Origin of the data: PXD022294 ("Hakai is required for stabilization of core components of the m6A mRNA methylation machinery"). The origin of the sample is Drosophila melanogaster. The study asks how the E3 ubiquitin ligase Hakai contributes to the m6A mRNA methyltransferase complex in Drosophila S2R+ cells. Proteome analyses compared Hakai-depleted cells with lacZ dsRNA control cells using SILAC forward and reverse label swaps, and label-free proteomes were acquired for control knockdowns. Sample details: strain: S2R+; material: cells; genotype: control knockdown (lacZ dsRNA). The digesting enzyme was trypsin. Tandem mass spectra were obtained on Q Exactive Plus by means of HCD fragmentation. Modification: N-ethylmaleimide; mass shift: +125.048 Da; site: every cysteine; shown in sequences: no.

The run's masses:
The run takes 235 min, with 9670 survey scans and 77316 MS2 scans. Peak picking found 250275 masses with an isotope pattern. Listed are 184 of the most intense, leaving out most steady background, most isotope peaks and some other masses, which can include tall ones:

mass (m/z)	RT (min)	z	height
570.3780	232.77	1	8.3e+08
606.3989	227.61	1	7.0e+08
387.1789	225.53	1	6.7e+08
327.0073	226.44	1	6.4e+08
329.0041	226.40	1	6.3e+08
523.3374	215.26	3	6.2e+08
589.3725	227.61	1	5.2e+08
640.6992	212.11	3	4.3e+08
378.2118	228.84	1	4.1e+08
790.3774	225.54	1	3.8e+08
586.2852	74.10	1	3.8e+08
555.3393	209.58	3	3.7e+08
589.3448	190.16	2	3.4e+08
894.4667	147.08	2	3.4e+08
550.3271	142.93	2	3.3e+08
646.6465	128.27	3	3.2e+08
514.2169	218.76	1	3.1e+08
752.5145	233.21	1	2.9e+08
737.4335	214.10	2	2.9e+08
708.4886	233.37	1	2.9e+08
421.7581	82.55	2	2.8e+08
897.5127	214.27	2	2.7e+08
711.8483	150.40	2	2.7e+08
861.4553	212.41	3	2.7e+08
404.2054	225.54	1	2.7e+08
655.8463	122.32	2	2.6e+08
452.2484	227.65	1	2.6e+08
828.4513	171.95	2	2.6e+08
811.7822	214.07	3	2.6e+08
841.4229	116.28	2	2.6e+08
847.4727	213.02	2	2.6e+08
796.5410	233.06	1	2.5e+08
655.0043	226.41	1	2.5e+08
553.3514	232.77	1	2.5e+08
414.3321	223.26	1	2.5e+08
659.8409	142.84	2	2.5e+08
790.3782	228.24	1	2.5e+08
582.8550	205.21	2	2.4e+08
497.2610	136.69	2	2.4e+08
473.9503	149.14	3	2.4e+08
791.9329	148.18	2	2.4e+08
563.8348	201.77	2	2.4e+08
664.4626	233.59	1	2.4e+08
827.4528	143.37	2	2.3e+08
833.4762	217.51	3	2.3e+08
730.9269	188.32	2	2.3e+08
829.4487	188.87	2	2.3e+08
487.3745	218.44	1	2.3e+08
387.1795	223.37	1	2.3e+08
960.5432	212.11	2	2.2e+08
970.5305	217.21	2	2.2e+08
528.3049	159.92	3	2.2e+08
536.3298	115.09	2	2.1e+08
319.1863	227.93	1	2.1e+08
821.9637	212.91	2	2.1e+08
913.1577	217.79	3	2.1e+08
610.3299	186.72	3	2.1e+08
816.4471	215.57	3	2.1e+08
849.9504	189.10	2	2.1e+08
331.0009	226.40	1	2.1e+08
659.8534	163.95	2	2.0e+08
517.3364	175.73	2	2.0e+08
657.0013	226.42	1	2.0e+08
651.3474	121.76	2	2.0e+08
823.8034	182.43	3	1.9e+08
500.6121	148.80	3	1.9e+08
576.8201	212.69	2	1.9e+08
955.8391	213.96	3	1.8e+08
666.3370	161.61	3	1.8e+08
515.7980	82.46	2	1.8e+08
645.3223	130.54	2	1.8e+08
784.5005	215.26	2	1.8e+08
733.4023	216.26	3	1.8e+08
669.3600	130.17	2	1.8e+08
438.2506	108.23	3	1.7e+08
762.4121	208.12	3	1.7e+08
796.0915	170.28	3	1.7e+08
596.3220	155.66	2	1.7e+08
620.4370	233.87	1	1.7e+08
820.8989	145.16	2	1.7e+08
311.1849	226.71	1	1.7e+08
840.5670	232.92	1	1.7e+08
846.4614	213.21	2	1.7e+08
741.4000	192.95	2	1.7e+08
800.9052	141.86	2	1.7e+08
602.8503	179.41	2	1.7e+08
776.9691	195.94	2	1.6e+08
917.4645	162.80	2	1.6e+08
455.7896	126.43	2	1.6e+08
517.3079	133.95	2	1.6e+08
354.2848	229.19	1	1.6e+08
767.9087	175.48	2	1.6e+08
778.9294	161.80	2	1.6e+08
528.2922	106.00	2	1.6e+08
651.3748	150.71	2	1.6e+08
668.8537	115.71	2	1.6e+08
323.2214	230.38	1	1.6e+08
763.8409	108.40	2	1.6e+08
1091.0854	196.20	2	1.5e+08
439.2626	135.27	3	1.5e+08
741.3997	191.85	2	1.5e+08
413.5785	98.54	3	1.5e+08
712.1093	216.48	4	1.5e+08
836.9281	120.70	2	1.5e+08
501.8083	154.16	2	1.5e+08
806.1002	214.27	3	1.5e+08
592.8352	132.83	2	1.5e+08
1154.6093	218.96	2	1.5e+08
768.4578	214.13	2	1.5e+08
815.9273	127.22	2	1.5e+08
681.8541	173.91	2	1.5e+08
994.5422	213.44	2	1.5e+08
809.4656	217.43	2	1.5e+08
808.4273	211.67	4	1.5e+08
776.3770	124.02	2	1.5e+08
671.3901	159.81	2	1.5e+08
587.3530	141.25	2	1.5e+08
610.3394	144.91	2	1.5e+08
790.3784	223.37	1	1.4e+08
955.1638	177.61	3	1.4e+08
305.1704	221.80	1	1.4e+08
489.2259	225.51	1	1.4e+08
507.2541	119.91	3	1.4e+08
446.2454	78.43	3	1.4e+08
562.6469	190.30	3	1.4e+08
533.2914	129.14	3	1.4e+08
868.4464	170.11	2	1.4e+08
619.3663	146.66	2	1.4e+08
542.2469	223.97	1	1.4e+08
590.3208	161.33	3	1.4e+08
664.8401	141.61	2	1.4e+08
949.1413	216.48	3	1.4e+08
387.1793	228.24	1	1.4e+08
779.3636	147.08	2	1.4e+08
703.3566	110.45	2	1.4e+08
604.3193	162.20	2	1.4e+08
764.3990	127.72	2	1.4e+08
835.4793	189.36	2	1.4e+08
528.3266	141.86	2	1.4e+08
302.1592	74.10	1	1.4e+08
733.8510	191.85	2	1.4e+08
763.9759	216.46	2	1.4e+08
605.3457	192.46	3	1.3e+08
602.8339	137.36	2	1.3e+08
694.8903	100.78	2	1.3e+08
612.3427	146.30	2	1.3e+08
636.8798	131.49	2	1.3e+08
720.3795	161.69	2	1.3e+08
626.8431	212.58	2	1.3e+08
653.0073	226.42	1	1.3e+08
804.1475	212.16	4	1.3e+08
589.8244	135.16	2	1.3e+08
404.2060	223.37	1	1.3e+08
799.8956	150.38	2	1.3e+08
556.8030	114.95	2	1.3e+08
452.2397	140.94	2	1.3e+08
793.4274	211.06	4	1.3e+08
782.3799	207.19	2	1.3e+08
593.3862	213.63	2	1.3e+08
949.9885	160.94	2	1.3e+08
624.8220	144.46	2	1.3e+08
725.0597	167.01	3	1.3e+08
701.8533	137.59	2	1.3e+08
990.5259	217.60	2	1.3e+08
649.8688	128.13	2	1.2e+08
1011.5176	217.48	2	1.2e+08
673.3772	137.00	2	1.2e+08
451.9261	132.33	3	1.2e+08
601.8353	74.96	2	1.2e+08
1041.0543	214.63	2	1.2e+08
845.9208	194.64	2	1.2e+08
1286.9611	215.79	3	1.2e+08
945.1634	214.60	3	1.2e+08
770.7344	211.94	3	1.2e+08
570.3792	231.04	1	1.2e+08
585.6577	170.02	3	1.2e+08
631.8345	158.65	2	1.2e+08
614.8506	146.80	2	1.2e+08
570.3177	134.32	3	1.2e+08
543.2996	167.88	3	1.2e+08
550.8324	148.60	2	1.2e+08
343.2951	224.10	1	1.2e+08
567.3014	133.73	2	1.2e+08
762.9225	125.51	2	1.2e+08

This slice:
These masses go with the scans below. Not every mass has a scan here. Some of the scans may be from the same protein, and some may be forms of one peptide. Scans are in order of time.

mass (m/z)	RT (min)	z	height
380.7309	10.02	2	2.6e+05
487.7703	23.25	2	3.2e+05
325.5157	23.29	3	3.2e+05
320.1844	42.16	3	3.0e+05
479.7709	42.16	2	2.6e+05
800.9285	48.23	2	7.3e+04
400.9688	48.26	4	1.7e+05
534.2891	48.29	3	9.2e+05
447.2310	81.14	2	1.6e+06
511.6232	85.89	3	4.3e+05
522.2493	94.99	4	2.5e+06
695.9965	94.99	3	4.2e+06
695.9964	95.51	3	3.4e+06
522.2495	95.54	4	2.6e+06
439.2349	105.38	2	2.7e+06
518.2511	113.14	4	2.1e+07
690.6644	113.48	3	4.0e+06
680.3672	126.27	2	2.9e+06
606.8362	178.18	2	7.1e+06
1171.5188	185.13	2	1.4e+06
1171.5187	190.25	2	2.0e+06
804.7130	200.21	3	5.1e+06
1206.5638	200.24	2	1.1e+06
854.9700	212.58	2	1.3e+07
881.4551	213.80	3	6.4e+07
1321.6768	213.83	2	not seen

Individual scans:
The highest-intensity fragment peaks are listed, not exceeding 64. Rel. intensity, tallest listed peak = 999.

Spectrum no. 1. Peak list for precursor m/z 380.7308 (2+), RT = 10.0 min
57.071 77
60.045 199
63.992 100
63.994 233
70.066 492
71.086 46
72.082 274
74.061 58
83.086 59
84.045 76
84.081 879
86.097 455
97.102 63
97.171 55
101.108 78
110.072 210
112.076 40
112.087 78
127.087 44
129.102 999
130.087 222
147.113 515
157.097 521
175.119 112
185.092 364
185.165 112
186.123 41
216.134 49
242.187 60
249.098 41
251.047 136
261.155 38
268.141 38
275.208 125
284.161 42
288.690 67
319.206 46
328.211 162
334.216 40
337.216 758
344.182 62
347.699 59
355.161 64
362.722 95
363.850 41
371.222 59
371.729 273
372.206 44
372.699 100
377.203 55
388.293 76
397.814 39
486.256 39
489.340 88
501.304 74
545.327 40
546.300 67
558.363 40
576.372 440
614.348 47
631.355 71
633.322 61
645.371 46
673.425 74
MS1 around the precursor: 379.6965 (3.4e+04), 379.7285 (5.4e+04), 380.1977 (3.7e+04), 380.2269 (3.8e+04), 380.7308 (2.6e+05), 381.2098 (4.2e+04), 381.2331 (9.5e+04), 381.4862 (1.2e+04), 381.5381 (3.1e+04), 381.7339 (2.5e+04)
Peptide: SPSTIKK
Estimated confidence: 99%
Fragment annotation: {"147.113": "y1", "275.208": "y2", "388.293": "y3", "489.340": "y4", "576.372": "y5", "288.690": "y5²⁺", "673.425": "y6", "337.216": "y6²⁺", "185.092": "b2", "486.256": "b5", "614.348": "b6", "129.102": "y1-H2O", "130.087": "y1-NH3", "558.363": "y5-H2O", "328.211": "y6-H2O²⁺", "355.161": "b4-H2O", "60.045": "a1", "157.097": "a2", "371.729": "p-H2O²⁺", "242.187": "IK internal", "70.066": "P immonium", "74.061": "T immonium", "84.081": "K-NH3 immonium", "86.097": "L/I immonium", "101.108": "K immonium"}

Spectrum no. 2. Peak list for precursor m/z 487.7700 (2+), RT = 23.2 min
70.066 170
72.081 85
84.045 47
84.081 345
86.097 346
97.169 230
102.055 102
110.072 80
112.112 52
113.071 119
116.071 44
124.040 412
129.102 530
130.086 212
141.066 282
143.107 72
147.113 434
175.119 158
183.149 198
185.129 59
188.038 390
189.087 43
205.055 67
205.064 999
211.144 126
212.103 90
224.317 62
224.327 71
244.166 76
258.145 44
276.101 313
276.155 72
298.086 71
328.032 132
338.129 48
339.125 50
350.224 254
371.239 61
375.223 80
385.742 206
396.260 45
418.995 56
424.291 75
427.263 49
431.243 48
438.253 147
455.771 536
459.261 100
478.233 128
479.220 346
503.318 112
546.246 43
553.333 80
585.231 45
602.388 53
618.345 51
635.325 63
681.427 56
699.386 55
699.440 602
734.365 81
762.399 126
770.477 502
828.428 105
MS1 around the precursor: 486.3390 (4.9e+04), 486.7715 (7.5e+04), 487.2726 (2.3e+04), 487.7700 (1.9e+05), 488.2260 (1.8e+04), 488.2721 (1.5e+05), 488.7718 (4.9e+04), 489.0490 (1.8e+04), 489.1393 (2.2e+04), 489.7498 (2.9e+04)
Peptide: GM(+15.99)APVKVEK
Estimated confidence: 99%
Fragment annotation: {"147.113": "y1", "276.155": "y2", "375.223": "y3", "503.318": "y4", "602.388": "y5", "699.440": "y6", "350.224": "y6²⁺", "770.477": "y7", "385.742": "y7²⁺", "459.261": "y8²⁺", "205.064": "b2", "276.101": "b3", "699.386": "b7", "828.428": "b8", "129.102": "y1-H2O", "130.086": "y1-NH3", "258.145": "y2-H2O", "681.427": "y6-H2O", "427.263": "y8-CH4SO²⁺", "141.066": "b2-CH4SO", "212.103": "b3-CH4SO", "455.771": "p-CH4SO²⁺", "396.260": "APVK internal", "424.291": "PVKV internal", "553.333": "PVKVE internal", "70.066": "P immonium", "72.081": "V immonium", "84.045": "E-H2O immonium", "84.081": "K-NH3 immonium", "102.055": "E immonium"}

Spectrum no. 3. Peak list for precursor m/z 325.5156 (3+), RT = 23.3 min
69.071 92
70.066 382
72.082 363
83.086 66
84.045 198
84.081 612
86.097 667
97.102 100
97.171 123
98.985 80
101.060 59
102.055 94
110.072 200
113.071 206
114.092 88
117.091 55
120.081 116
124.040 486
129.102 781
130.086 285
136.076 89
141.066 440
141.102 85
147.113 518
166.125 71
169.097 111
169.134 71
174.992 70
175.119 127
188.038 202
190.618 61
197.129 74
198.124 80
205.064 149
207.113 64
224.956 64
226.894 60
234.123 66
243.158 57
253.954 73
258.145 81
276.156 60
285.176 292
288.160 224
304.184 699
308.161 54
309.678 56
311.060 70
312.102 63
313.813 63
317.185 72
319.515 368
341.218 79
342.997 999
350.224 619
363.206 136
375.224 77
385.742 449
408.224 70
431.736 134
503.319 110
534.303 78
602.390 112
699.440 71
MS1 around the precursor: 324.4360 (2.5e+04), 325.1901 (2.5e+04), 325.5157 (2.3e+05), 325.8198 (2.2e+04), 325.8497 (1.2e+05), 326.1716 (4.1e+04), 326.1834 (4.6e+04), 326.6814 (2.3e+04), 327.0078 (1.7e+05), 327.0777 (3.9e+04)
The same neutral mass as scan 2, at another charge and at about the same time. The peaks in common include that scan's y1, y2, y3, y4, y5, y6, y6²⁺ and y7²⁺.
Peptide: GM(+15.99)APVKVEK
Estimated confidence: 99%
Fragment annotation: {"147.113": "y1", "276.156": "y2", "375.224": "y3", "503.319": "y4", "602.390": "y5", "699.440": "y6", "350.224": "y6²⁺", "385.742": "y7²⁺", "205.064": "b2", "129.102": "y1-H2O", "130.086": "y1-NH3", "258.145": "y2-H2O", "243.158": "y4-H2O²⁺", "341.218": "y6-H2O²⁺", "141.066": "b2-CH4SO", "408.224": "b5-CH4SO", "304.184": "p-CH4SO³⁺", "319.515": "p-H2O³⁺", "70.066": "P immonium", "72.082": "V immonium", "84.045": "E-H2O immonium", "84.081": "K-NH3 immonium", "102.055": "E immonium"}

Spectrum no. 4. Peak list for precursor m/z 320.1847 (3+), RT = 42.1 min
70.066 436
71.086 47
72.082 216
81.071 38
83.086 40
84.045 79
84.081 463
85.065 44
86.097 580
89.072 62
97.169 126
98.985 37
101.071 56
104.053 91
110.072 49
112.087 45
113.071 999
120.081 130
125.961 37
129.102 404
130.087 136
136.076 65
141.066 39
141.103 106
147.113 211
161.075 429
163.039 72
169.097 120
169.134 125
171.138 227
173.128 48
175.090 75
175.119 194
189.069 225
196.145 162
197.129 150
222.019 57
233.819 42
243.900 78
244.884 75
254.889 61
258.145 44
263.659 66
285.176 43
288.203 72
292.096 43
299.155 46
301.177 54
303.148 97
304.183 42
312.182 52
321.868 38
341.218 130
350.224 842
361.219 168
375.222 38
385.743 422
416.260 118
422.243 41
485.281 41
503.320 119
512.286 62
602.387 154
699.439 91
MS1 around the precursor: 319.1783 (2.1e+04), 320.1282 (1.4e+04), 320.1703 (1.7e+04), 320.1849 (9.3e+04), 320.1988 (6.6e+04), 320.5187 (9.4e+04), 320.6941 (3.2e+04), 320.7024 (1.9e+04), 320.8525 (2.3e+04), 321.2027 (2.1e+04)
Against scan 3, the neutral mass is about 15.99 Da lighter. Shared peaks include scan 3's y1, y3, y4, y5, y6, y6²⁺ and y7²⁺. Shifted by that mass: that scan's b2 to 189.069.
Peptide: GMAPVKVEK
Estimated confidence: 99%
Fragment annotation: {"147.113": "y1", "375.222": "y3", "503.320": "y4", "602.387": "y5", "699.439": "y6", "350.224": "y6²⁺", "233.819": "y6³⁺", "385.743": "y7²⁺", "301.177": "y8³⁺", "189.069": "b2", "129.102": "y1-H2O", "130.087": "y1-NH3", "258.145": "y2-H2O", "341.218": "y6-H2O²⁺", "161.075": "a2", "70.066": "P immonium", "72.082": "V immonium", "84.045": "E-H2O immonium", "84.081": "K-NH3 immonium", "104.053": "M immonium"}

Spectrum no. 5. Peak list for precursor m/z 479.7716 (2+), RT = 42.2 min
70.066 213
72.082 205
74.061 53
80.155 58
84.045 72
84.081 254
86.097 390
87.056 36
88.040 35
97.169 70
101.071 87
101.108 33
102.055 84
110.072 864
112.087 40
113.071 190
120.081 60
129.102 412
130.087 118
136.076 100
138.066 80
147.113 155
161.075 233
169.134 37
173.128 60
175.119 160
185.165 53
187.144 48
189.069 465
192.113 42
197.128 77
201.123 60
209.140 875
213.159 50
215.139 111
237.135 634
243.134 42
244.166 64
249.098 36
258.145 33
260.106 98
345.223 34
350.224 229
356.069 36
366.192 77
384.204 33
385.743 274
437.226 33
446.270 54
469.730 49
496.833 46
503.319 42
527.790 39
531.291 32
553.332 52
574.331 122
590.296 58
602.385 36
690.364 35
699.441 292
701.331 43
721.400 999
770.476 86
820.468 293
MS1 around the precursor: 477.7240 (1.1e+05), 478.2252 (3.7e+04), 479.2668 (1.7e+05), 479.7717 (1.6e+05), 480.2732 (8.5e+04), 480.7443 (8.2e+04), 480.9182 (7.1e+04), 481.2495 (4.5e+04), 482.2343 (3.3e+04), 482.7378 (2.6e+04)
The same neutral mass as scan 4, in a different charge state and at about the same time. The peaks in common include that scan's b2, y1, y4, y5, y6, y6²⁺ and y7²⁺.
Peptide: GMAPVKVEK
Estimated confidence: 99%
Fragment annotation: {"147.113": "y1", "503.319": "y4", "602.385": "y5", "699.441": "y6", "350.224": "y6²⁺", "770.476": "y7", "385.743": "y7²⁺", "189.069": "b2", "260.106": "b3", "129.102": "y1-H2O", "130.087": "y1-NH3", "258.145": "y2-H2O", "161.075": "a2", "553.332": "PVKVE internal", "70.066": "P immonium", "72.082": "V immonium", "84.045": "E-H2O immonium", "84.081": "K-NH3 immonium", "101.108": "K immonium", "102.055": "E immonium"}

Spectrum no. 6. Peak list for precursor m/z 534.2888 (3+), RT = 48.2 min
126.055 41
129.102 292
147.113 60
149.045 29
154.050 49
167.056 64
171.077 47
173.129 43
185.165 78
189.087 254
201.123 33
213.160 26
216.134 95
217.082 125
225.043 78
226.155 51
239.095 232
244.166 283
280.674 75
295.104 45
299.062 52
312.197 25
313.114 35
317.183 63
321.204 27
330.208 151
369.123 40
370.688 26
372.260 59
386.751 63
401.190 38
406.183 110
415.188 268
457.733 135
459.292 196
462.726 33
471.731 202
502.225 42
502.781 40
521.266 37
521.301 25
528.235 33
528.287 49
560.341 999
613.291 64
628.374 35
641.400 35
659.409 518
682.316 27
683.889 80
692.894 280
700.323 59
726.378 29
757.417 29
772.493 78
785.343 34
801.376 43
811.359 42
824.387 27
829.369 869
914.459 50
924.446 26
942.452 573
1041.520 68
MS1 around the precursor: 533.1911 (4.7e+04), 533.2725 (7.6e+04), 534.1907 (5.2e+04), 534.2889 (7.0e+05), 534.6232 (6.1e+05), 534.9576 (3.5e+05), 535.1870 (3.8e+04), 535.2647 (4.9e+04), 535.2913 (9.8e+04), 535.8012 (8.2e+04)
Peptide: SEERPTEIVTSKPK
Estimated confidence: 99%
Fragment annotation: {"147.113": "y1", "244.166": "y2", "372.260": "y3", "459.292": "y4", "560.341": "y5", "280.674": "y5²⁺", "659.409": "y6", "330.208": "y6²⁺", "772.493": "y7", "386.751": "y7²⁺", "628.374": "y11²⁺", "692.894": "y12²⁺", "757.417": "y13²⁺", "217.082": "b2", "502.225": "b4", "700.323": "b6", "829.369": "b7", "415.188": "b7²⁺", "942.452": "b8", "471.731": "b8²⁺", "1041.520": "b9", "521.266": "b9²⁺", "129.102": "y1-H2O", "226.155": "y2-H2O", "641.400": "y6-H2O", "321.204": "y6-H2O²⁺", "683.889": "y12-H2O²⁺", "682.316": "b6-H2O", "811.359": "b7-H2O", "406.183": "b7-H2O²⁺", "924.446": "b8-H2O", "462.726": "b8-H2O²⁺", "189.087": "a2", "801.376": "a7", "914.459": "a8", "528.287": "p-H2O³⁺", "173.129": "VT-CO internal", "185.165": "IV-CO internal", "201.123": "VT internal", "213.160": "IV internal", "216.134": "SK internal", "317.183": "TSK internal"}

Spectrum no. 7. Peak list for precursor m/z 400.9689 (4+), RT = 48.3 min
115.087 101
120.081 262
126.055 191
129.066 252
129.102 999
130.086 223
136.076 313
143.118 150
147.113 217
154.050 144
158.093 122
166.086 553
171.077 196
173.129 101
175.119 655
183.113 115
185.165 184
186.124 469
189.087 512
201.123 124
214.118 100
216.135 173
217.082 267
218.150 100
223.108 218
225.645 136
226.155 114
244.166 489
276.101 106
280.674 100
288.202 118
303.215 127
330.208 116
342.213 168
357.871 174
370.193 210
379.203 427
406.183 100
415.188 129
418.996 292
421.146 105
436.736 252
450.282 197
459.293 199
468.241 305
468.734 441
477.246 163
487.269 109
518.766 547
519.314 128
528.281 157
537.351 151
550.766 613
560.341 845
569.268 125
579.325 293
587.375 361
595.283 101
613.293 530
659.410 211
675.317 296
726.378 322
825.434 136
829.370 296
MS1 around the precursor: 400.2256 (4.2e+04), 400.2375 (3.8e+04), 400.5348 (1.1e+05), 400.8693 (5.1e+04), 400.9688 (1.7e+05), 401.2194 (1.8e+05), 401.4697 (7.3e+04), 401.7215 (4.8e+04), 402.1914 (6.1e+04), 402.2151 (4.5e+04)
The same neutral mass as scan 6, in a different charge state and at about the same time. The peaks in common include scan 6's b7²⁺, y1, y2, y4, y5, y5²⁺, y6 and y6²⁺.
Peptide: SEERPTEIVTSKPK
Estimated confidence: 99%
Fragment annotation: {"147.113": "y1", "244.166": "y2", "459.293": "y4", "560.341": "y5", "280.674": "y5²⁺", "659.410": "y6", "330.208": "y6²⁺", "217.082": "b2", "829.370": "b7", "415.188": "b7²⁺", "129.102": "y1-H2O", "130.086": "y1-NH3", "226.155": "y2-H2O", "406.183": "b7-H2O²⁺", "189.087": "a2"}

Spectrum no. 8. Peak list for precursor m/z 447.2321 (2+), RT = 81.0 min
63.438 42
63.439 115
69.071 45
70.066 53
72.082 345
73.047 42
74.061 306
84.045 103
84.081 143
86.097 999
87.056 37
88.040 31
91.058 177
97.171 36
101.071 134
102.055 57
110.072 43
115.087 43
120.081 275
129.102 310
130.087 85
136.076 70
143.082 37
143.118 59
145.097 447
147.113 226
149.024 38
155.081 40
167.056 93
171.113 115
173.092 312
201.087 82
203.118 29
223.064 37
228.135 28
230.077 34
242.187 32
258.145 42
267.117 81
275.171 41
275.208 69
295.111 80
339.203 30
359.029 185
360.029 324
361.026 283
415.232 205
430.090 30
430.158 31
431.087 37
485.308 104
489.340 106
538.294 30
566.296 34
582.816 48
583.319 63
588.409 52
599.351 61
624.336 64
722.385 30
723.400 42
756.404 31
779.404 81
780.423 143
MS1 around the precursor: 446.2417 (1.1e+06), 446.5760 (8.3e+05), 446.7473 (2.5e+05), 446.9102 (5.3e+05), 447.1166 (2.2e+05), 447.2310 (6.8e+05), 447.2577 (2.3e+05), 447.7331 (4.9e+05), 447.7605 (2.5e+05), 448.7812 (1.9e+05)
Peptide: M(+15.99)FNPLQK
Estimated confidence: 99%
Fragment annotation: {"147.113": "y1", "275.171": "y2", "485.308": "y4", "599.351": "y5", "295.111": "b2", "129.102": "y1-H2O", "130.087": "y1-NH3", "258.145": "y2-NH3", "267.117": "a2", "415.232": "p-CH4SO²⁺", "339.203": "PLQ internal", "70.066": "P immonium", "84.045": "Q-NH3 immonium", "84.081": "K-NH3 immonium", "86.097": "L/I immonium", "87.056": "N immonium", "101.071": "Q immonium", "120.081": "F immonium"}

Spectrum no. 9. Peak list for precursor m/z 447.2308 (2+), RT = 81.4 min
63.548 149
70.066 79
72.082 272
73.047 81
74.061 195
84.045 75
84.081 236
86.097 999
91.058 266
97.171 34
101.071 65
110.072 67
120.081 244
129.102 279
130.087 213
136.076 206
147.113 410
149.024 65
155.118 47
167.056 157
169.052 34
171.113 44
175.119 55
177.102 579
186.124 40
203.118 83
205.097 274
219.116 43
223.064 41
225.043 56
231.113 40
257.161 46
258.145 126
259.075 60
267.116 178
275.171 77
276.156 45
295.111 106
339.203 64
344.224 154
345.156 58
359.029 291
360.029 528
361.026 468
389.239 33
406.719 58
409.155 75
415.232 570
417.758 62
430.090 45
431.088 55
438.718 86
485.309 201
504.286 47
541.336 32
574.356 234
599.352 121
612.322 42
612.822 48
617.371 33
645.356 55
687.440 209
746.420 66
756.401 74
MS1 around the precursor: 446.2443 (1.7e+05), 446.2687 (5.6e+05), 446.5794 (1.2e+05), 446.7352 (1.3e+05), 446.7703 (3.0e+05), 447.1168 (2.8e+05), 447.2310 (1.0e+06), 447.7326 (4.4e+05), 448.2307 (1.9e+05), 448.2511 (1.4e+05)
The same precursor as scan 8 and at about the same time. Shared peaks include that scan's b2, y1, y2, y4 and y5.
Peptide: M(+15.99)FNPLQK
Estimated confidence: 99%
Fragment annotation: {"147.113": "y1", "275.171": "y2", "485.309": "y4", "599.352": "y5", "746.420": "y6", "295.111": "b2", "409.155": "b3", "129.102": "y1-H2O", "130.087": "y1-NH3", "257.161": "y2-H2O", "258.145": "y2-NH3", "231.113": "b2-CH4SO", "345.156": "b3-CH4SO", "267.116": "a2", "415.232": "p-CH4SO²⁺", "438.718": "p-NH3²⁺", "339.203": "PLQ internal", "70.066": "P immonium", "84.045": "Q-NH3 immonium", "84.081": "K-NH3 immonium", "86.097": "L/I immonium", "101.071": "Q immonium", "120.081": "F immonium"}

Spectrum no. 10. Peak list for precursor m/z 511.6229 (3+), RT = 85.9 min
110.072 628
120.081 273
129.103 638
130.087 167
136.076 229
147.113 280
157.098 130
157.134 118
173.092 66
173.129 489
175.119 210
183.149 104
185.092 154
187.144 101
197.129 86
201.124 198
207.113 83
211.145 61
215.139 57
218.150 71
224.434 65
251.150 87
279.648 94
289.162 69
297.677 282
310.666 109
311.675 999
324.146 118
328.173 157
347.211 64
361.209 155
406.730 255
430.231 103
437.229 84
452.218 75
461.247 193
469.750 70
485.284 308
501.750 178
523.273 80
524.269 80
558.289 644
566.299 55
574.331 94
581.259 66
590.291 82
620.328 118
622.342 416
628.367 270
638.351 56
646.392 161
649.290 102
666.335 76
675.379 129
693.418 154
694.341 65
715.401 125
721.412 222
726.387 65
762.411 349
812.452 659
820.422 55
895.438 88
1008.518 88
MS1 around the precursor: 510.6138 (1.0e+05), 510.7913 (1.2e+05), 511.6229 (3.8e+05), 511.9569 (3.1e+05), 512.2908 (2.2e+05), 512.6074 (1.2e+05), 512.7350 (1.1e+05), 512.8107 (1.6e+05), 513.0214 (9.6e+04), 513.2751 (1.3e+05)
Peptide: RQSLHVPSPELAAK
Estimated confidence: 99%
Fragment annotation: {"147.113": "y1", "218.150": "y2", "628.367": "y6", "715.401": "y7", "812.452": "y8", "406.730": "y8²⁺", "485.284": "b4", "622.342": "b5", "311.675": "b5²⁺", "721.412": "b6", "361.209": "b6²⁺", "566.299": "b10²⁺", "129.103": "y1-H2O", "130.087": "y1-NH3", "201.124": "y2-NH3", "693.418": "a6", "157.098": "PS-CO internal", "185.092": "PS internal", "197.129": "VP internal", "251.150": "LH internal", "524.269": "PSPEL internal", "110.072": "H immonium"}

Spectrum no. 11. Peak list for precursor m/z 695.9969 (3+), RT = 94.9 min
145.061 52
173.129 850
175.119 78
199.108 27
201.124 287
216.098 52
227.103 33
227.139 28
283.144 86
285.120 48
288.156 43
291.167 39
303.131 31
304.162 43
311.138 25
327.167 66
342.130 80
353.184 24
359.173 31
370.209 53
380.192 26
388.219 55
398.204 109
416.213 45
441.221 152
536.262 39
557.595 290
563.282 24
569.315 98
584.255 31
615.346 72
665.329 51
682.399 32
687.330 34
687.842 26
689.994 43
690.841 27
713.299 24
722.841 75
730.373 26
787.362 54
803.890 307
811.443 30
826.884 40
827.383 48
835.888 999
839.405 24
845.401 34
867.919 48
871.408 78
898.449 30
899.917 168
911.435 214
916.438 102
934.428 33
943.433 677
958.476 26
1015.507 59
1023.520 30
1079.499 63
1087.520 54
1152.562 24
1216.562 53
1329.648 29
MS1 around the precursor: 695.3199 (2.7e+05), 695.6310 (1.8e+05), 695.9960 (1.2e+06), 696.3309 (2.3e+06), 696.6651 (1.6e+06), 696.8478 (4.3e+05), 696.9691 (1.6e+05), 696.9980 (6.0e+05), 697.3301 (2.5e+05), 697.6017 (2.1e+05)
Peptide: SLSGAPEDLEEM(+15.99)EIKHER
Estimated confidence: 99%
Fragment annotation: {"175.119": "y1", "304.162": "y2", "441.221": "y3", "569.315": "y4", "682.399": "y5", "811.443": "y6", "958.476": "y7", "1087.520": "y8", "1216.562": "y9", "1329.648": "y10", "665.329": "y10²⁺", "722.841": "y11²⁺", "787.362": "y12²⁺", "835.888": "y13²⁺", "871.408": "y14²⁺", "899.917": "y15²⁺", "943.433": "y16²⁺", "201.124": "b2", "288.156": "b3", "416.213": "b5", "1023.520": "y8-CH4SO", "1152.562": "y9-CH4SO", "690.841": "y11-CH4SO²⁺", "803.890": "y13-CH4SO²⁺", "826.884": "y13-H2O²⁺", "827.383": "y13-NH3²⁺", "839.405": "y14-CH4SO²⁺", "867.919": "y15-CH4SO²⁺", "911.435": "y16-CH4SO²⁺", "934.428": "y16-H2O²⁺", "327.167": "b4-H2O", "398.204": "b5-H2O", "173.129": "a2", "388.219": "a5", "689.994": "p-H2O³⁺", "145.061": "SG internal", "199.108": "PE-CO internal", "216.098": "SGA internal", "227.103": "PE internal", "342.130": "PED internal", "584.255": "PEDLE internal", "713.299": "PEDLEE internal"}

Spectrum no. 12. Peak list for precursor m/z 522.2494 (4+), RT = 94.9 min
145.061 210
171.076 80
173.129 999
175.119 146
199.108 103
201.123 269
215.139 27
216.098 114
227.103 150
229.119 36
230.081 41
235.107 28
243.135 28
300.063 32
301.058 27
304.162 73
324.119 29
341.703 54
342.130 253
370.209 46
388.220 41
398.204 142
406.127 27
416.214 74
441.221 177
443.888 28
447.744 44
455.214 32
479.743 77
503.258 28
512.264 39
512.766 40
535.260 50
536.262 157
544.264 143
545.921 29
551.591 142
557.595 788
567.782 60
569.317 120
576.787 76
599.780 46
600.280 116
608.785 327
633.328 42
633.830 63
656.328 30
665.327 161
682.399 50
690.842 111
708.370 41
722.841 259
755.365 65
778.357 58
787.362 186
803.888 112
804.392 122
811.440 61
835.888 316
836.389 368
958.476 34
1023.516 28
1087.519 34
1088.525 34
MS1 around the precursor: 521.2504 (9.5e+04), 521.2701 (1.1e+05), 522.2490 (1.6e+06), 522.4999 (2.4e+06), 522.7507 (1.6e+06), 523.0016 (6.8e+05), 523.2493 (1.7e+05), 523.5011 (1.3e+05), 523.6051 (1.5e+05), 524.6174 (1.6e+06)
The same neutral mass as scan 11, in a different charge state and at about the same time. Shared peaks include that scan's y5, y6, y7, y8, y10²⁺, y11²⁺, y12²⁺ and y13²⁺.
Peptide: SLSGAPEDLEEM(+15.99)EIKHER
Estimated confidence: 99%
Fragment annotation: {"175.119": "y1", "304.162": "y2", "441.221": "y3", "569.317": "y4", "682.399": "y5", "341.703": "y5²⁺", "811.440": "y6", "958.476": "y7", "479.743": "y7²⁺", "1087.519": "y8", "544.264": "y8²⁺", "608.785": "y9²⁺", "665.327": "y10²⁺", "443.888": "y10³⁺", "722.841": "y11²⁺", "787.362": "y12²⁺", "835.888": "y13²⁺", "557.595": "y13³⁺", "600.280": "y15³⁺", "201.123": "b2", "416.214": "b5", "447.744": "y7-CH4SO²⁺", "1023.516": "y8-CH4SO", "512.264": "y8-CH4SO²⁺", "535.260": "y8-H2O²⁺", "576.787": "y9-CH4SO²⁺", "599.780": "y9-H2O²⁺", "633.328": "y10-CH4SO²⁺", "656.328": "y10-H2O²⁺", "690.842": "y11-CH4SO²⁺", "755.365": "y12-CH4SO²⁺", "778.357": "y12-H2O²⁺", "803.888": "y13-CH4SO²⁺", "398.204": "b5-H2O", "173.129": "a2", "388.220": "a5", "145.061": "SG internal", "199.108": "PE-CO internal", "215.139": "LE-CO internal", "216.098": "SGA internal", "227.103": "PE internal", "229.119": "DL internal", "243.135": "LE internal", "324.119": "PED-H2O internal", "342.130": "PED internal", "406.127": "EEM(+15.99) internal", "455.214": "PEDL internal", "512.766": "y8-CH4SO²⁺ 13C", "633.830": "y10-CH4SO²⁺ 13C", "804.392": "y13-CH4SO²⁺ 13C", "836.389": "y13²⁺ 13C", "1088.525": "y8 13C"}

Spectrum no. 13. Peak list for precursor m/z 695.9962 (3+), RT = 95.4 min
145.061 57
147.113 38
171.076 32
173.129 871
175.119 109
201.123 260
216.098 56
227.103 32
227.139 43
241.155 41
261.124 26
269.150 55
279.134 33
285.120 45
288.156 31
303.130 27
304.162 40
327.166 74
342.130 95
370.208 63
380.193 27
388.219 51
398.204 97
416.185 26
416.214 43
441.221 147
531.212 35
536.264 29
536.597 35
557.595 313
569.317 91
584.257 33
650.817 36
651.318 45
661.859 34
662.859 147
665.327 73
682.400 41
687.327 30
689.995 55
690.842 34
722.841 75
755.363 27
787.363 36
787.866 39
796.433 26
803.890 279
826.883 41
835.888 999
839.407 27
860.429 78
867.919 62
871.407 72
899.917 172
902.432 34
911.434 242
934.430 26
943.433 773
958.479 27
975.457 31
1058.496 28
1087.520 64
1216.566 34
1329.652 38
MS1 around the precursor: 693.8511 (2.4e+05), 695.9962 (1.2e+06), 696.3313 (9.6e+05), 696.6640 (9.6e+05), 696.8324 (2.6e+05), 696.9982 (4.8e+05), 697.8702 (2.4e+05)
Same neutral mass as scan 12, at another charge. Shared peaks include scan 12's y4, y5, y7, y8, y10²⁺, y11²⁺, y12²⁺ and y13²⁺.
Peptide: SLSGAPEDLEEM(+15.99)EIKHER
Estimated confidence: 99%
Fragment annotation: {"175.119": "y1", "304.162": "y2", "441.221": "y3", "569.317": "y4", "682.400": "y5", "958.479": "y7", "1087.520": "y8", "1216.566": "y9", "1329.652": "y10", "665.327": "y10²⁺", "722.841": "y11²⁺", "787.363": "y12²⁺", "835.888": "y13²⁺", "871.407": "y14²⁺", "899.917": "y15²⁺", "943.433": "y16²⁺", "201.123": "b2", "288.156": "b3", "416.214": "b5", "690.842": "y11-CH4SO²⁺", "755.363": "y12-CH4SO²⁺", "803.890": "y13-CH4SO²⁺", "826.883": "y13-H2O²⁺", "839.407": "y14-CH4SO²⁺", "867.919": "y15-CH4SO²⁺", "911.434": "y16-CH4SO²⁺", "934.430": "y16-H2O²⁺", "327.166": "b4-H2O", "398.204": "b5-H2O", "173.129": "a2", "388.219": "a5", "689.995": "p-H2O³⁺", "145.061": "SG internal", "216.098": "SGA internal", "227.103": "PE internal", "342.130": "PED internal", "584.257": "PEDLE internal", "787.866": "y12²⁺ 13C"}

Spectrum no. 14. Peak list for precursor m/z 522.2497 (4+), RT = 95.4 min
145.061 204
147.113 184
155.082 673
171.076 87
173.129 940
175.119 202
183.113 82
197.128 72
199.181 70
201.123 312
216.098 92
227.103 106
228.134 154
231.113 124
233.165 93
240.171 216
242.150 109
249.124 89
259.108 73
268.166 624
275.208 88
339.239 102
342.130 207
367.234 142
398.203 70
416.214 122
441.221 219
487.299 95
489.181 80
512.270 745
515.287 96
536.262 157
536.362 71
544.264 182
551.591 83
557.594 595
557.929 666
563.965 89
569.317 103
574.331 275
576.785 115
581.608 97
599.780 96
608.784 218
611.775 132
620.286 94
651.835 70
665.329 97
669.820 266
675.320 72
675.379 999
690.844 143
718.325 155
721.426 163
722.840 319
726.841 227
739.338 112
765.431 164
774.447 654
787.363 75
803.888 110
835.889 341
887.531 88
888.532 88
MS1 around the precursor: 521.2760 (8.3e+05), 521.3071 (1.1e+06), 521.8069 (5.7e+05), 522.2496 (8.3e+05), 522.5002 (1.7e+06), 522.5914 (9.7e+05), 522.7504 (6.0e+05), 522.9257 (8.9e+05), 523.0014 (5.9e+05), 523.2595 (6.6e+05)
Same neutral mass as scan 11, at another charge. Recurring here: that scan's b5, y1, y3, y4, y10²⁺, y11²⁺, y12²⁺ and y13²⁺.
Peptide: SLSGAPEDLEEM(+15.99)EIKHER
Estimated confidence: 99%
Fragment annotation: {"175.119": "y1", "441.221": "y3", "569.317": "y4", "544.264": "y8²⁺", "608.784": "y9²⁺", "665.329": "y10²⁺", "722.840": "y11²⁺", "787.363": "y12²⁺", "835.889": "y13²⁺", "557.594": "y13³⁺", "201.123": "b2", "416.214": "b5", "576.785": "y9-CH4SO²⁺", "599.780": "y9-H2O²⁺", "690.844": "y11-CH4SO²⁺", "803.888": "y13-CH4SO²⁺", "183.113": "b2-H2O", "398.203": "b5-H2O", "173.129": "a2", "216.098": "SGA internal", "342.130": "PED internal", "557.929": "y13³⁺ 13C"}

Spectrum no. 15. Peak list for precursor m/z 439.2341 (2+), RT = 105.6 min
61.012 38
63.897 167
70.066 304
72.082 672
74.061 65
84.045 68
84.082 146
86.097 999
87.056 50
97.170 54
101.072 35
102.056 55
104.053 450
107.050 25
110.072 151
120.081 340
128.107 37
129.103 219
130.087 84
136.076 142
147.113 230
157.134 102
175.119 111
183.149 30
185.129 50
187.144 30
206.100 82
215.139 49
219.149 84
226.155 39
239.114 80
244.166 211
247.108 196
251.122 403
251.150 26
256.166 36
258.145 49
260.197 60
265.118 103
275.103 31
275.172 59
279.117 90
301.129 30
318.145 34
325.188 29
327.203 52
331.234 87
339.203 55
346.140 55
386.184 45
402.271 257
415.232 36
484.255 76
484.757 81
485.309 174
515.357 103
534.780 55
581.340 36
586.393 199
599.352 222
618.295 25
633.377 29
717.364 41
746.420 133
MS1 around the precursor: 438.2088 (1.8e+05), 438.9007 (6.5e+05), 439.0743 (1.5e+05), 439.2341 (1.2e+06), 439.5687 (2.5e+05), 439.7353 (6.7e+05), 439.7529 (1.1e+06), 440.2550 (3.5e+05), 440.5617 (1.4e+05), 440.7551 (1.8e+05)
Against scan 9, this peptide measures about 15.99 Da lighter. Recurring here: scan 9's y1, y2, y4, y5 and y6. Moved by the same mass: scan 9's b2 to 279.117.
Peptide: MFNPLQK
Estimated confidence: 99%
Fragment annotation: {"147.113": "y1", "275.172": "y2", "485.309": "y4", "599.352": "y5", "746.420": "y6", "279.117": "b2", "129.103": "y1-H2O", "130.087": "y1-NH3", "258.145": "y2-NH3", "251.122": "a2", "325.188": "NPL internal", "339.203": "PLQ internal", "70.066": "P immonium", "84.045": "Q-NH3 immonium", "84.082": "K-NH3 immonium", "86.097": "L/I immonium", "87.056": "N immonium", "101.072": "Q immonium", "104.053": "M immonium", "120.081": "F immonium"}

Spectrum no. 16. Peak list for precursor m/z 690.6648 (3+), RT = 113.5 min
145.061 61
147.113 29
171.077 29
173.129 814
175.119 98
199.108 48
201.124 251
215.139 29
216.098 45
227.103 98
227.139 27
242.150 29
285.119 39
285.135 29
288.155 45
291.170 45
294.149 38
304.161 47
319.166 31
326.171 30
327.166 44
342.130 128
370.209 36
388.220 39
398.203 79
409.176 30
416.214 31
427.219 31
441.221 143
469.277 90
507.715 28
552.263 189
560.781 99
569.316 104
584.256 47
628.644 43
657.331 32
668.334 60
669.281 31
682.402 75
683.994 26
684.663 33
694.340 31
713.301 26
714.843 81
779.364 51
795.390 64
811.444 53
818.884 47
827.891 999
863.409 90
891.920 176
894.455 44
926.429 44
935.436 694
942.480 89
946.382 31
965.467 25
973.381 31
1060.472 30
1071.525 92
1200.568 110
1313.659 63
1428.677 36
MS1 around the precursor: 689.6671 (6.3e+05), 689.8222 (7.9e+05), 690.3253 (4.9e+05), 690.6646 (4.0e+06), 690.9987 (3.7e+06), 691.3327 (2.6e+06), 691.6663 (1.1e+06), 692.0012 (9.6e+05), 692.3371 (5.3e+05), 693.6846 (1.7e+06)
Relative to scan 13, this peptide measures about 15.99 Da lighter. Recurring here: scan 13's b2, b3, b5, y1, y2, y3, y4 and y5. Shifted by that mass, divided by the ion's charge: that scan's y7 to 942.480, y8 to 1071.525, y9 to 1200.568, y10 to 1313.659, y10²⁺ to 657.331.
Peptide: SLSGAPEDLEEMEIKHER
Estimated confidence: 99%
Fragment annotation: {"175.119": "y1", "304.161": "y2", "441.221": "y3", "569.316": "y4", "682.402": "y5", "811.444": "y6", "942.480": "y7", "1071.525": "y8", "1200.568": "y9", "1313.659": "y10", "657.331": "y10²⁺", "1428.677": "y11", "714.843": "y11²⁺", "779.364": "y12²⁺", "827.891": "y13²⁺", "863.409": "y14²⁺", "891.920": "y15²⁺", "935.436": "y16²⁺", "201.124": "b2", "288.155": "b3", "416.214": "b5", "818.884": "y13-H2O²⁺", "926.429": "y16-H2O²⁺", "327.166": "b4-H2O", "398.203": "b5-H2O", "173.129": "a2", "388.220": "a5", "684.663": "p-H2O³⁺", "145.061": "SG internal", "199.108": "PE-CO internal", "216.098": "SGA internal", "227.103": "PE internal", "342.130": "PED internal", "584.256": "PEDLE internal", "713.301": "PEDLEE internal"}

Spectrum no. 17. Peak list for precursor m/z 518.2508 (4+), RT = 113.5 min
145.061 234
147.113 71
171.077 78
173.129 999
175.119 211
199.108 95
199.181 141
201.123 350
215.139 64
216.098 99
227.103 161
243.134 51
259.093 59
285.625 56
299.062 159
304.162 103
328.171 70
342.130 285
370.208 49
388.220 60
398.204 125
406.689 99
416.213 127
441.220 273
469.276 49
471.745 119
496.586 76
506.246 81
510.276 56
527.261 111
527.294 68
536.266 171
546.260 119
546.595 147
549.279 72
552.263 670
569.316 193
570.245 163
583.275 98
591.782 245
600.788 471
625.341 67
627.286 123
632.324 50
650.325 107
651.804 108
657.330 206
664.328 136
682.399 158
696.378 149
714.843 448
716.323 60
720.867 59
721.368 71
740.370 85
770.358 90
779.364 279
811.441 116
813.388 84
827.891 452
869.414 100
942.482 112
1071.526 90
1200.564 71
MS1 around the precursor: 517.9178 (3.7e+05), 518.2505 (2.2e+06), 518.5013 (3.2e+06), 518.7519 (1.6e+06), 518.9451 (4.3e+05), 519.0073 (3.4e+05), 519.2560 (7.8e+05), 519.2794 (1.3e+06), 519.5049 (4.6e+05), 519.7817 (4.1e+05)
The same neutral mass as scan 16, in a different charge state and at about the same time. Shared peaks include that scan's y6, y7, y8, y9, y10²⁺, y11²⁺, y12²⁺ and y13²⁺.
Peptide: SLSGAPEDLEEMEIKHER
Estimated confidence: 99%
Fragment annotation: {"175.119": "y1", "304.162": "y2", "441.220": "y3", "569.316": "y4", "682.399": "y5", "811.441": "y6", "942.482": "y7", "471.745": "y7²⁺", "1071.526": "y8", "536.266": "y8²⁺", "1200.564": "y9", "600.788": "y9²⁺", "657.330": "y10²⁺", "714.843": "y11²⁺", "779.364": "y12²⁺", "827.891": "y13²⁺", "552.263": "y13³⁺", "201.123": "b2", "416.213": "b5", "527.261": "y8-H2O²⁺", "591.782": "y9-H2O²⁺", "770.358": "y12-H2O²⁺", "398.204": "b5-H2O", "173.129": "a2", "388.220": "a5", "145.061": "SG internal", "199.108": "PE-CO internal", "215.139": "LE-CO internal", "216.098": "SGA internal", "227.103": "PE internal", "243.134": "LE internal", "259.093": "EE internal", "342.130": "PED internal"}

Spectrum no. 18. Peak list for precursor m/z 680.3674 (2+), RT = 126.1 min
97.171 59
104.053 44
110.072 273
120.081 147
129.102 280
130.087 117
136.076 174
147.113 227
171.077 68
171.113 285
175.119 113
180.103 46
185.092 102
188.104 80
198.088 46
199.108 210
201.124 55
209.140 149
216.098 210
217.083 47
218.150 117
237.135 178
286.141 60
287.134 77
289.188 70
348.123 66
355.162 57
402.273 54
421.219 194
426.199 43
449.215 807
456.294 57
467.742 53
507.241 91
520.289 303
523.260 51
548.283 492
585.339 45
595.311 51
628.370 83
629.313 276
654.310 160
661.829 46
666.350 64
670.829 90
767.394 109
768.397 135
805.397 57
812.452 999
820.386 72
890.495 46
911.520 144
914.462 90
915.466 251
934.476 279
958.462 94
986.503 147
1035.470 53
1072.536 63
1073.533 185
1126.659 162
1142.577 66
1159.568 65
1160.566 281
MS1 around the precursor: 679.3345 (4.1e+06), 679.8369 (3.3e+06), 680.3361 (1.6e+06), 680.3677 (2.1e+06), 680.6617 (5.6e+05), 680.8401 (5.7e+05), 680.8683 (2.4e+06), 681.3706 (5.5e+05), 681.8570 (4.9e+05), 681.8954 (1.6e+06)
Relative to scan 10, the neutral mass is about 173.13 Da lighter. The peaks in common include that scan's y1, y2, y6 and y8. Moved by the same mass: that scan's b5 to 449.215 (b4 here), b6 to 548.283 (b5 here).
Peptide: (-17.03)-QSLHVPSPELAAK
Estimated confidence: 99%
Fragment annotation: {"147.113": "y1", "218.150": "y2", "289.188": "y3", "402.273": "y4", "628.370": "y6", "812.452": "y8", "911.520": "y9", "449.215": "b4", "548.283": "b5", "958.462": "b9", "1142.577": "b11", "129.102": "y1-H2O", "130.087": "y1-NH3", "201.124": "y2-NH3", "171.077": "a2", "421.219": "a4", "520.289": "a5", "595.311": "PSPELA internal", "110.072": "H immonium"}

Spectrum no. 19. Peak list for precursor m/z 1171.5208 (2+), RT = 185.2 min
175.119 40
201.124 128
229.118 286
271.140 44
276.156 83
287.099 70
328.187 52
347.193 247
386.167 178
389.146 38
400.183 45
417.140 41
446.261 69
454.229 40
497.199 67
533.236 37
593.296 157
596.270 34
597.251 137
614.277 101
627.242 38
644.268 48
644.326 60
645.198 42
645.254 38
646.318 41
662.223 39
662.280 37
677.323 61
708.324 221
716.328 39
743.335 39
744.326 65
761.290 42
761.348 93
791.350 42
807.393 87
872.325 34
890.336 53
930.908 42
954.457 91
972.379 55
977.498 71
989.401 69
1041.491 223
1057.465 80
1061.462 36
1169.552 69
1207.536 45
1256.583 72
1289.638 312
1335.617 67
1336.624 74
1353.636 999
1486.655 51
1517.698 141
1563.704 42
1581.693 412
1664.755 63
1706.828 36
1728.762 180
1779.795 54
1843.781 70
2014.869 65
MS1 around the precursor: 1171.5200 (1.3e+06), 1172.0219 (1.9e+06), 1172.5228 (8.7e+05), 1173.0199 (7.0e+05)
Peptide: VEVGNDFCPSQSFVDM(+15.99)VAEK
Estimated confidence: 99%
Fragment annotation: {"276.156": "y2", "347.193": "y3", "446.261": "y4", "593.296": "y5", "708.324": "y6", "807.393": "y7", "954.457": "y8", "1041.491": "y9", "1169.552": "y10", "1256.583": "y11", "1353.636": "y12", "677.323": "y12²⁺", "1581.693": "y13", "791.350": "y13²⁺", "1728.762": "y14", "1843.781": "y15", "2014.869": "y17", "1057.465": "y18²⁺", "229.118": "b2", "328.187": "b3", "614.277": "b6", "761.348": "b7", "989.401": "b8", "644.326": "y6-CH4SO", "977.498": "y9-CH4SO", "1289.638": "y12-CH4SO", "1335.617": "y12-H2O", "1517.698": "y13-CH4SO", "1664.755": "y14-CH4SO", "1779.795": "y15-CH4SO", "596.270": "b6-H2O", "597.251": "b6-NH3", "743.335": "b7-H2O", "744.326": "b7-NH3", "972.379": "b8-NH3", "201.124": "a2", "271.140": "VGN internal", "287.099": "GND internal", "386.167": "VGND internal", "400.183": "EVGN internal", "646.318": "PSQSFV internal", "1336.624": "y12-H2O 13C"}

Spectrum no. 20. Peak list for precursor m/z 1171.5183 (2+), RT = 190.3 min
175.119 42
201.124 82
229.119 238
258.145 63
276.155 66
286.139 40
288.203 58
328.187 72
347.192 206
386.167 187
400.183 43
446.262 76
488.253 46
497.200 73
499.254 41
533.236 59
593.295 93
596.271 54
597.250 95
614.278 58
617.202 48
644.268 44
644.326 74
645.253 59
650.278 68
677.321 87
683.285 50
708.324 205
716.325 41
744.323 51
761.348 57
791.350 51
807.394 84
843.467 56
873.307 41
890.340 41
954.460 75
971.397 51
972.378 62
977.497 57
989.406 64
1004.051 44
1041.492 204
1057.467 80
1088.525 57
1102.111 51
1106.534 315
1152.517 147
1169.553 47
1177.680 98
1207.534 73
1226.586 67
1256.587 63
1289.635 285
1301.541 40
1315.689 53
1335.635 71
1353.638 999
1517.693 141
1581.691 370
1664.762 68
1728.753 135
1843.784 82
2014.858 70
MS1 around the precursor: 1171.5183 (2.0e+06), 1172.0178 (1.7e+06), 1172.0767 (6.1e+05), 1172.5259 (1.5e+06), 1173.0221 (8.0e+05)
Same precursor as scan 19, but 5 min later. Shared peaks include scan 19's y12, y12²⁺, y13, y13²⁺, y14, y15, y17 and y18²⁺.
Peptide: VEVGNDFCPSQSFVDM(+15.99)VAEK
Estimated confidence: 99%
Fragment annotation: {"276.155": "y2", "347.192": "y3", "446.262": "y4", "593.295": "y5", "708.324": "y6", "807.394": "y7", "954.460": "y8", "1041.492": "y9", "1169.553": "y10", "1256.587": "y11", "1353.638": "y12", "677.321": "y12²⁺", "1581.691": "y13", "791.350": "y13²⁺", "1728.753": "y14", "1843.784": "y15", "2014.858": "y17", "1057.467": "y18²⁺", "229.119": "b2", "328.187": "b3", "499.254": "b5", "614.278": "b6", "761.348": "b7", "989.406": "b8", "1301.541": "b11", "258.145": "y2-H2O", "644.326": "y6-CH4SO", "977.497": "y9-CH4SO", "1152.517": "y10-NH3", "1289.635": "y12-CH4SO", "1335.635": "y12-H2O", "1517.693": "y13-CH4SO", "1664.762": "y14-CH4SO", "596.271": "b6-H2O", "597.250": "b6-NH3", "744.323": "b7-NH3", "971.397": "b8-H2O", "972.378": "b8-NH3", "201.124": "a2", "286.139": "EVG internal", "386.167": "VGND internal", "400.183": "EVGN internal"}

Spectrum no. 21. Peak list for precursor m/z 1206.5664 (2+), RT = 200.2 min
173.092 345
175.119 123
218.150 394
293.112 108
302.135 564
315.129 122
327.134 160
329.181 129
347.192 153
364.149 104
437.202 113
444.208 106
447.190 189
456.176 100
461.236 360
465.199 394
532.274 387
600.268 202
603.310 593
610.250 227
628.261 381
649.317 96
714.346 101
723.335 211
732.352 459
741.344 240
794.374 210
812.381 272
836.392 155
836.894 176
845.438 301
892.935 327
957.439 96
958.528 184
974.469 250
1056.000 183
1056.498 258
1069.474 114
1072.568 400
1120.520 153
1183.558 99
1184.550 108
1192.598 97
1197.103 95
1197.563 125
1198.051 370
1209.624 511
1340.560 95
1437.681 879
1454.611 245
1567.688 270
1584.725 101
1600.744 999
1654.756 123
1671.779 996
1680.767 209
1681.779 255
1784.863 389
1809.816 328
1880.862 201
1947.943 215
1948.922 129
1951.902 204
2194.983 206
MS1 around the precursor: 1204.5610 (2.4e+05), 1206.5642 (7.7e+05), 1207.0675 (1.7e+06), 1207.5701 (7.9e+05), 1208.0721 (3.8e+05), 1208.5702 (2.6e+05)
Peptide: TAEYYLAYCHNLLEAANEAK
Estimated confidence: 99%
Fragment annotation: {"218.150": "y2", "347.192": "y3", "461.236": "y4", "532.274": "y5", "603.310": "y6", "732.352": "y7", "845.438": "y8", "958.528": "y9", "1072.568": "y10", "1209.624": "y11", "1437.681": "y12", "1600.744": "y13", "1671.779": "y14", "836.392": "y14²⁺", "1784.863": "y15", "892.935": "y15²⁺", "1947.943": "y16", "974.469": "y16²⁺", "1056.000": "y17²⁺", "1120.520": "y18²⁺", "173.092": "b2", "302.135": "b3", "465.199": "b4", "628.261": "b5", "741.344": "b6", "812.381": "b7", "1340.560": "b10", "1454.611": "b11", "1567.688": "b12", "1680.767": "b13", "1809.816": "b14", "1880.862": "b15", "1951.902": "b16", "2194.983": "b18", "329.181": "y3-H2O", "444.208": "y4-NH3", "714.346": "y7-H2O", "1192.598": "y11-NH3", "1654.756": "y14-NH3", "447.190": "b4-H2O", "610.250": "b5-H2O", "723.335": "b6-H2O", "794.374": "b7-H2O", "957.439": "b8-H2O", "437.202": "a4", "600.268": "a5", "1197.563": "p-H2O²⁺", "1198.051": "p-NH3²⁺", "293.112": "EY internal", "315.129": "ANE internal", "327.134": "YY internal", "364.149": "AEY internal", "456.176": "EYY internal", "836.894": "y14²⁺ 13C", "1056.498": "y17²⁺ 13C", "1681.779": "b13 13C"}

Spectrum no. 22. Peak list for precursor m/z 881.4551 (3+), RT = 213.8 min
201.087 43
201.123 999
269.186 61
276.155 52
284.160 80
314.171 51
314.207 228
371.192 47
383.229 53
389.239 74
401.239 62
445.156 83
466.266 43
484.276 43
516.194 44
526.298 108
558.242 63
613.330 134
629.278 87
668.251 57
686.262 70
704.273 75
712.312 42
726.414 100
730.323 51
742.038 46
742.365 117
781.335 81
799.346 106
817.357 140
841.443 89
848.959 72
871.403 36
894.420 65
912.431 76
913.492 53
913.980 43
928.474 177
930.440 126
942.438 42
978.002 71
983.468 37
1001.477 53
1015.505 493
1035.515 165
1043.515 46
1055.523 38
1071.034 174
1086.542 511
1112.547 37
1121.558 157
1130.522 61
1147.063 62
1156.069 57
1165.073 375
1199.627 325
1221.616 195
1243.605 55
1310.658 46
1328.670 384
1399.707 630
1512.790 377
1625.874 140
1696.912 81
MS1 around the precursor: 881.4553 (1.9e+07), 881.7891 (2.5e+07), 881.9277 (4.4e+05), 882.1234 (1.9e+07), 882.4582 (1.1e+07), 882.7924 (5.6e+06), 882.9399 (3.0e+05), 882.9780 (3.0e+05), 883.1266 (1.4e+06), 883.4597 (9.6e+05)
Peptide: SIISTADEEALLAELASSDLSHLEK
Estimated confidence: 99%
Fragment annotation: {"276.155": "y2", "389.239": "y3", "526.298": "y4", "613.330": "y5", "726.414": "y6", "841.443": "y7", "928.474": "y8", "1015.505": "y9", "1086.542": "y10", "1199.627": "y11", "1328.670": "y12", "1399.707": "y13", "1512.790": "y14", "1625.874": "y15", "1696.912": "y16", "848.959": "y16²⁺", "978.002": "y18²⁺", "1035.515": "y19²⁺", "1071.034": "y20²⁺", "1121.558": "y21²⁺", "1165.073": "y22²⁺", "1221.616": "y23²⁺", "201.123": "b2", "314.207": "b3", "401.239": "b4", "1310.658": "y12-H2O", "1156.069": "y22-H2O²⁺", "383.229": "b4-H2O", "484.276": "b5-H2O", "1112.547": "b11-H2O", "201.087": "EA internal", "314.171": "EAL internal", "445.156": "ADEE internal"}

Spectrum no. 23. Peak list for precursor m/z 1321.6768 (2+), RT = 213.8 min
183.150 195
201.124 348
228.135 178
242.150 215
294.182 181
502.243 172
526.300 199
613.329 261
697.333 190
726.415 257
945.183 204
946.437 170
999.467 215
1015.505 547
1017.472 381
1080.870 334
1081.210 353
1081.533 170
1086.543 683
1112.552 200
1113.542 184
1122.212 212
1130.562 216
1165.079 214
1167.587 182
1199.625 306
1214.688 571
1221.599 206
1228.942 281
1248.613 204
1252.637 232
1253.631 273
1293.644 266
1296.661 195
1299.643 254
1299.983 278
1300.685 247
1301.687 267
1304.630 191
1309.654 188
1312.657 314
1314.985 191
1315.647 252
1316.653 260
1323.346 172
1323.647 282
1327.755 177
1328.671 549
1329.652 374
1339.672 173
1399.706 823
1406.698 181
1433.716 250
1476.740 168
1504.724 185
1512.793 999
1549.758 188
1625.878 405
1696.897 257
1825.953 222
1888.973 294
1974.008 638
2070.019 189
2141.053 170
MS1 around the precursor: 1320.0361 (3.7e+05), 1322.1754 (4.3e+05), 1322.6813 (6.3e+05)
Same neutral mass as scan 22, at another charge and at about the same time. Shared peaks include that scan's y10, y11, y12, y13, y14, y15, y16 and y22²⁺.
Peptide: SIISTADEEALLAELASSDLSHLEK
Estimated confidence: 99%
Fragment annotation: {"526.300": "y4", "613.329": "y5", "726.415": "y6", "1015.505": "y9", "1086.543": "y10", "1199.625": "y11", "1328.671": "y12", "1399.706": "y13", "1512.793": "y14", "1625.878": "y15", "1696.897": "y16", "1825.953": "y17", "2070.019": "y19", "2141.053": "y20", "1165.079": "y22²⁺", "201.124": "b2", "946.437": "b9", "1017.472": "b10", "1130.562": "b11", "1248.613": "b24²⁺", "999.467": "b10-H2O", "1112.552": "b11-H2O", "1296.661": "b13-H2O", "1312.657": "p-H2O²⁺"}

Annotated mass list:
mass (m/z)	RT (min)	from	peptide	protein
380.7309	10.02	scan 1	SPSTIKK	sle (or a close relative)
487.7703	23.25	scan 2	GM(+15.99)APVKVEK	sle
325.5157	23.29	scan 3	GM(+15.99)APVKVEK	sle
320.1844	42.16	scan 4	GMAPVKVEK	sle
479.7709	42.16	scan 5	GMAPVKVEK	sle
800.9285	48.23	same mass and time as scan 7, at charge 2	SEERPTEIVTSKPK	sle
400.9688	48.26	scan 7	SEERPTEIVTSKPK	sle
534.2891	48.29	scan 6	SEERPTEIVTSKPK	sle
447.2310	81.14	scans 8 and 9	M(+15.99)FNPLQK	sle (or a close relative)
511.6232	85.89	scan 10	RQSLHVPSPELAAK	sle (or a close relative)
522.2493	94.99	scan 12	SLSGAPEDLEEM(+15.99)EIKHER	sle (or a close relative)
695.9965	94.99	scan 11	SLSGAPEDLEEM(+15.99)EIKHER	sle (or a close relative)
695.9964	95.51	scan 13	SLSGAPEDLEEM(+15.99)EIKHER	sle (or a close relative)
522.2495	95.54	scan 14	SLSGAPEDLEEM(+15.99)EIKHER	sle (or a close relative)
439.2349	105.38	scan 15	MFNPLQK	sle (or a close relative)
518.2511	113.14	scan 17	SLSGAPEDLEEMEIKHER	sle (or a close relative)
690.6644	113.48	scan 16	SLSGAPEDLEEMEIKHER	sle (or a close relative)
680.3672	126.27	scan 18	(-17.03)-QSLHVPSPELAAK	sle (or a close relative)
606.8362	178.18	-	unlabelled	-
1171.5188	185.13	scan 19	VEVGNDFCPSQSFVDM(+15.99)VAEK	sle (or a close relative)
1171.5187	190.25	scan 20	VEVGNDFCPSQSFVDM(+15.99)VAEK	sle (or a close relative)
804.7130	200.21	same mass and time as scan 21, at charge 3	TAEYYLAYCHNLLEAANEAK	sle
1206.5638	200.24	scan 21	TAEYYLAYCHNLLEAANEAK	sle
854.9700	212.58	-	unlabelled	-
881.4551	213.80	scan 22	SIISTADEEALLAELASSDLSHLEK	sle (or a close relative)
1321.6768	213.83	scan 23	SIISTADEEALLAELASSDLSHLEK	sle (or a close relative)

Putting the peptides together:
- Scans 1, 2, 3, 4, 5, 6, 7, 8, 9, 10, 11, 12, 13, 14, 15, 16, 17, 18, 19, 20, 21, 22 and 23: 10 peptides of Protein slender lobes (sle, Q8INM3). These scans cover residues 956-994, 997-1010, 1021-1040, 1053-1070 and 1153-1195 of its 1420 residues. 7 of the peptides could also come from a close relative.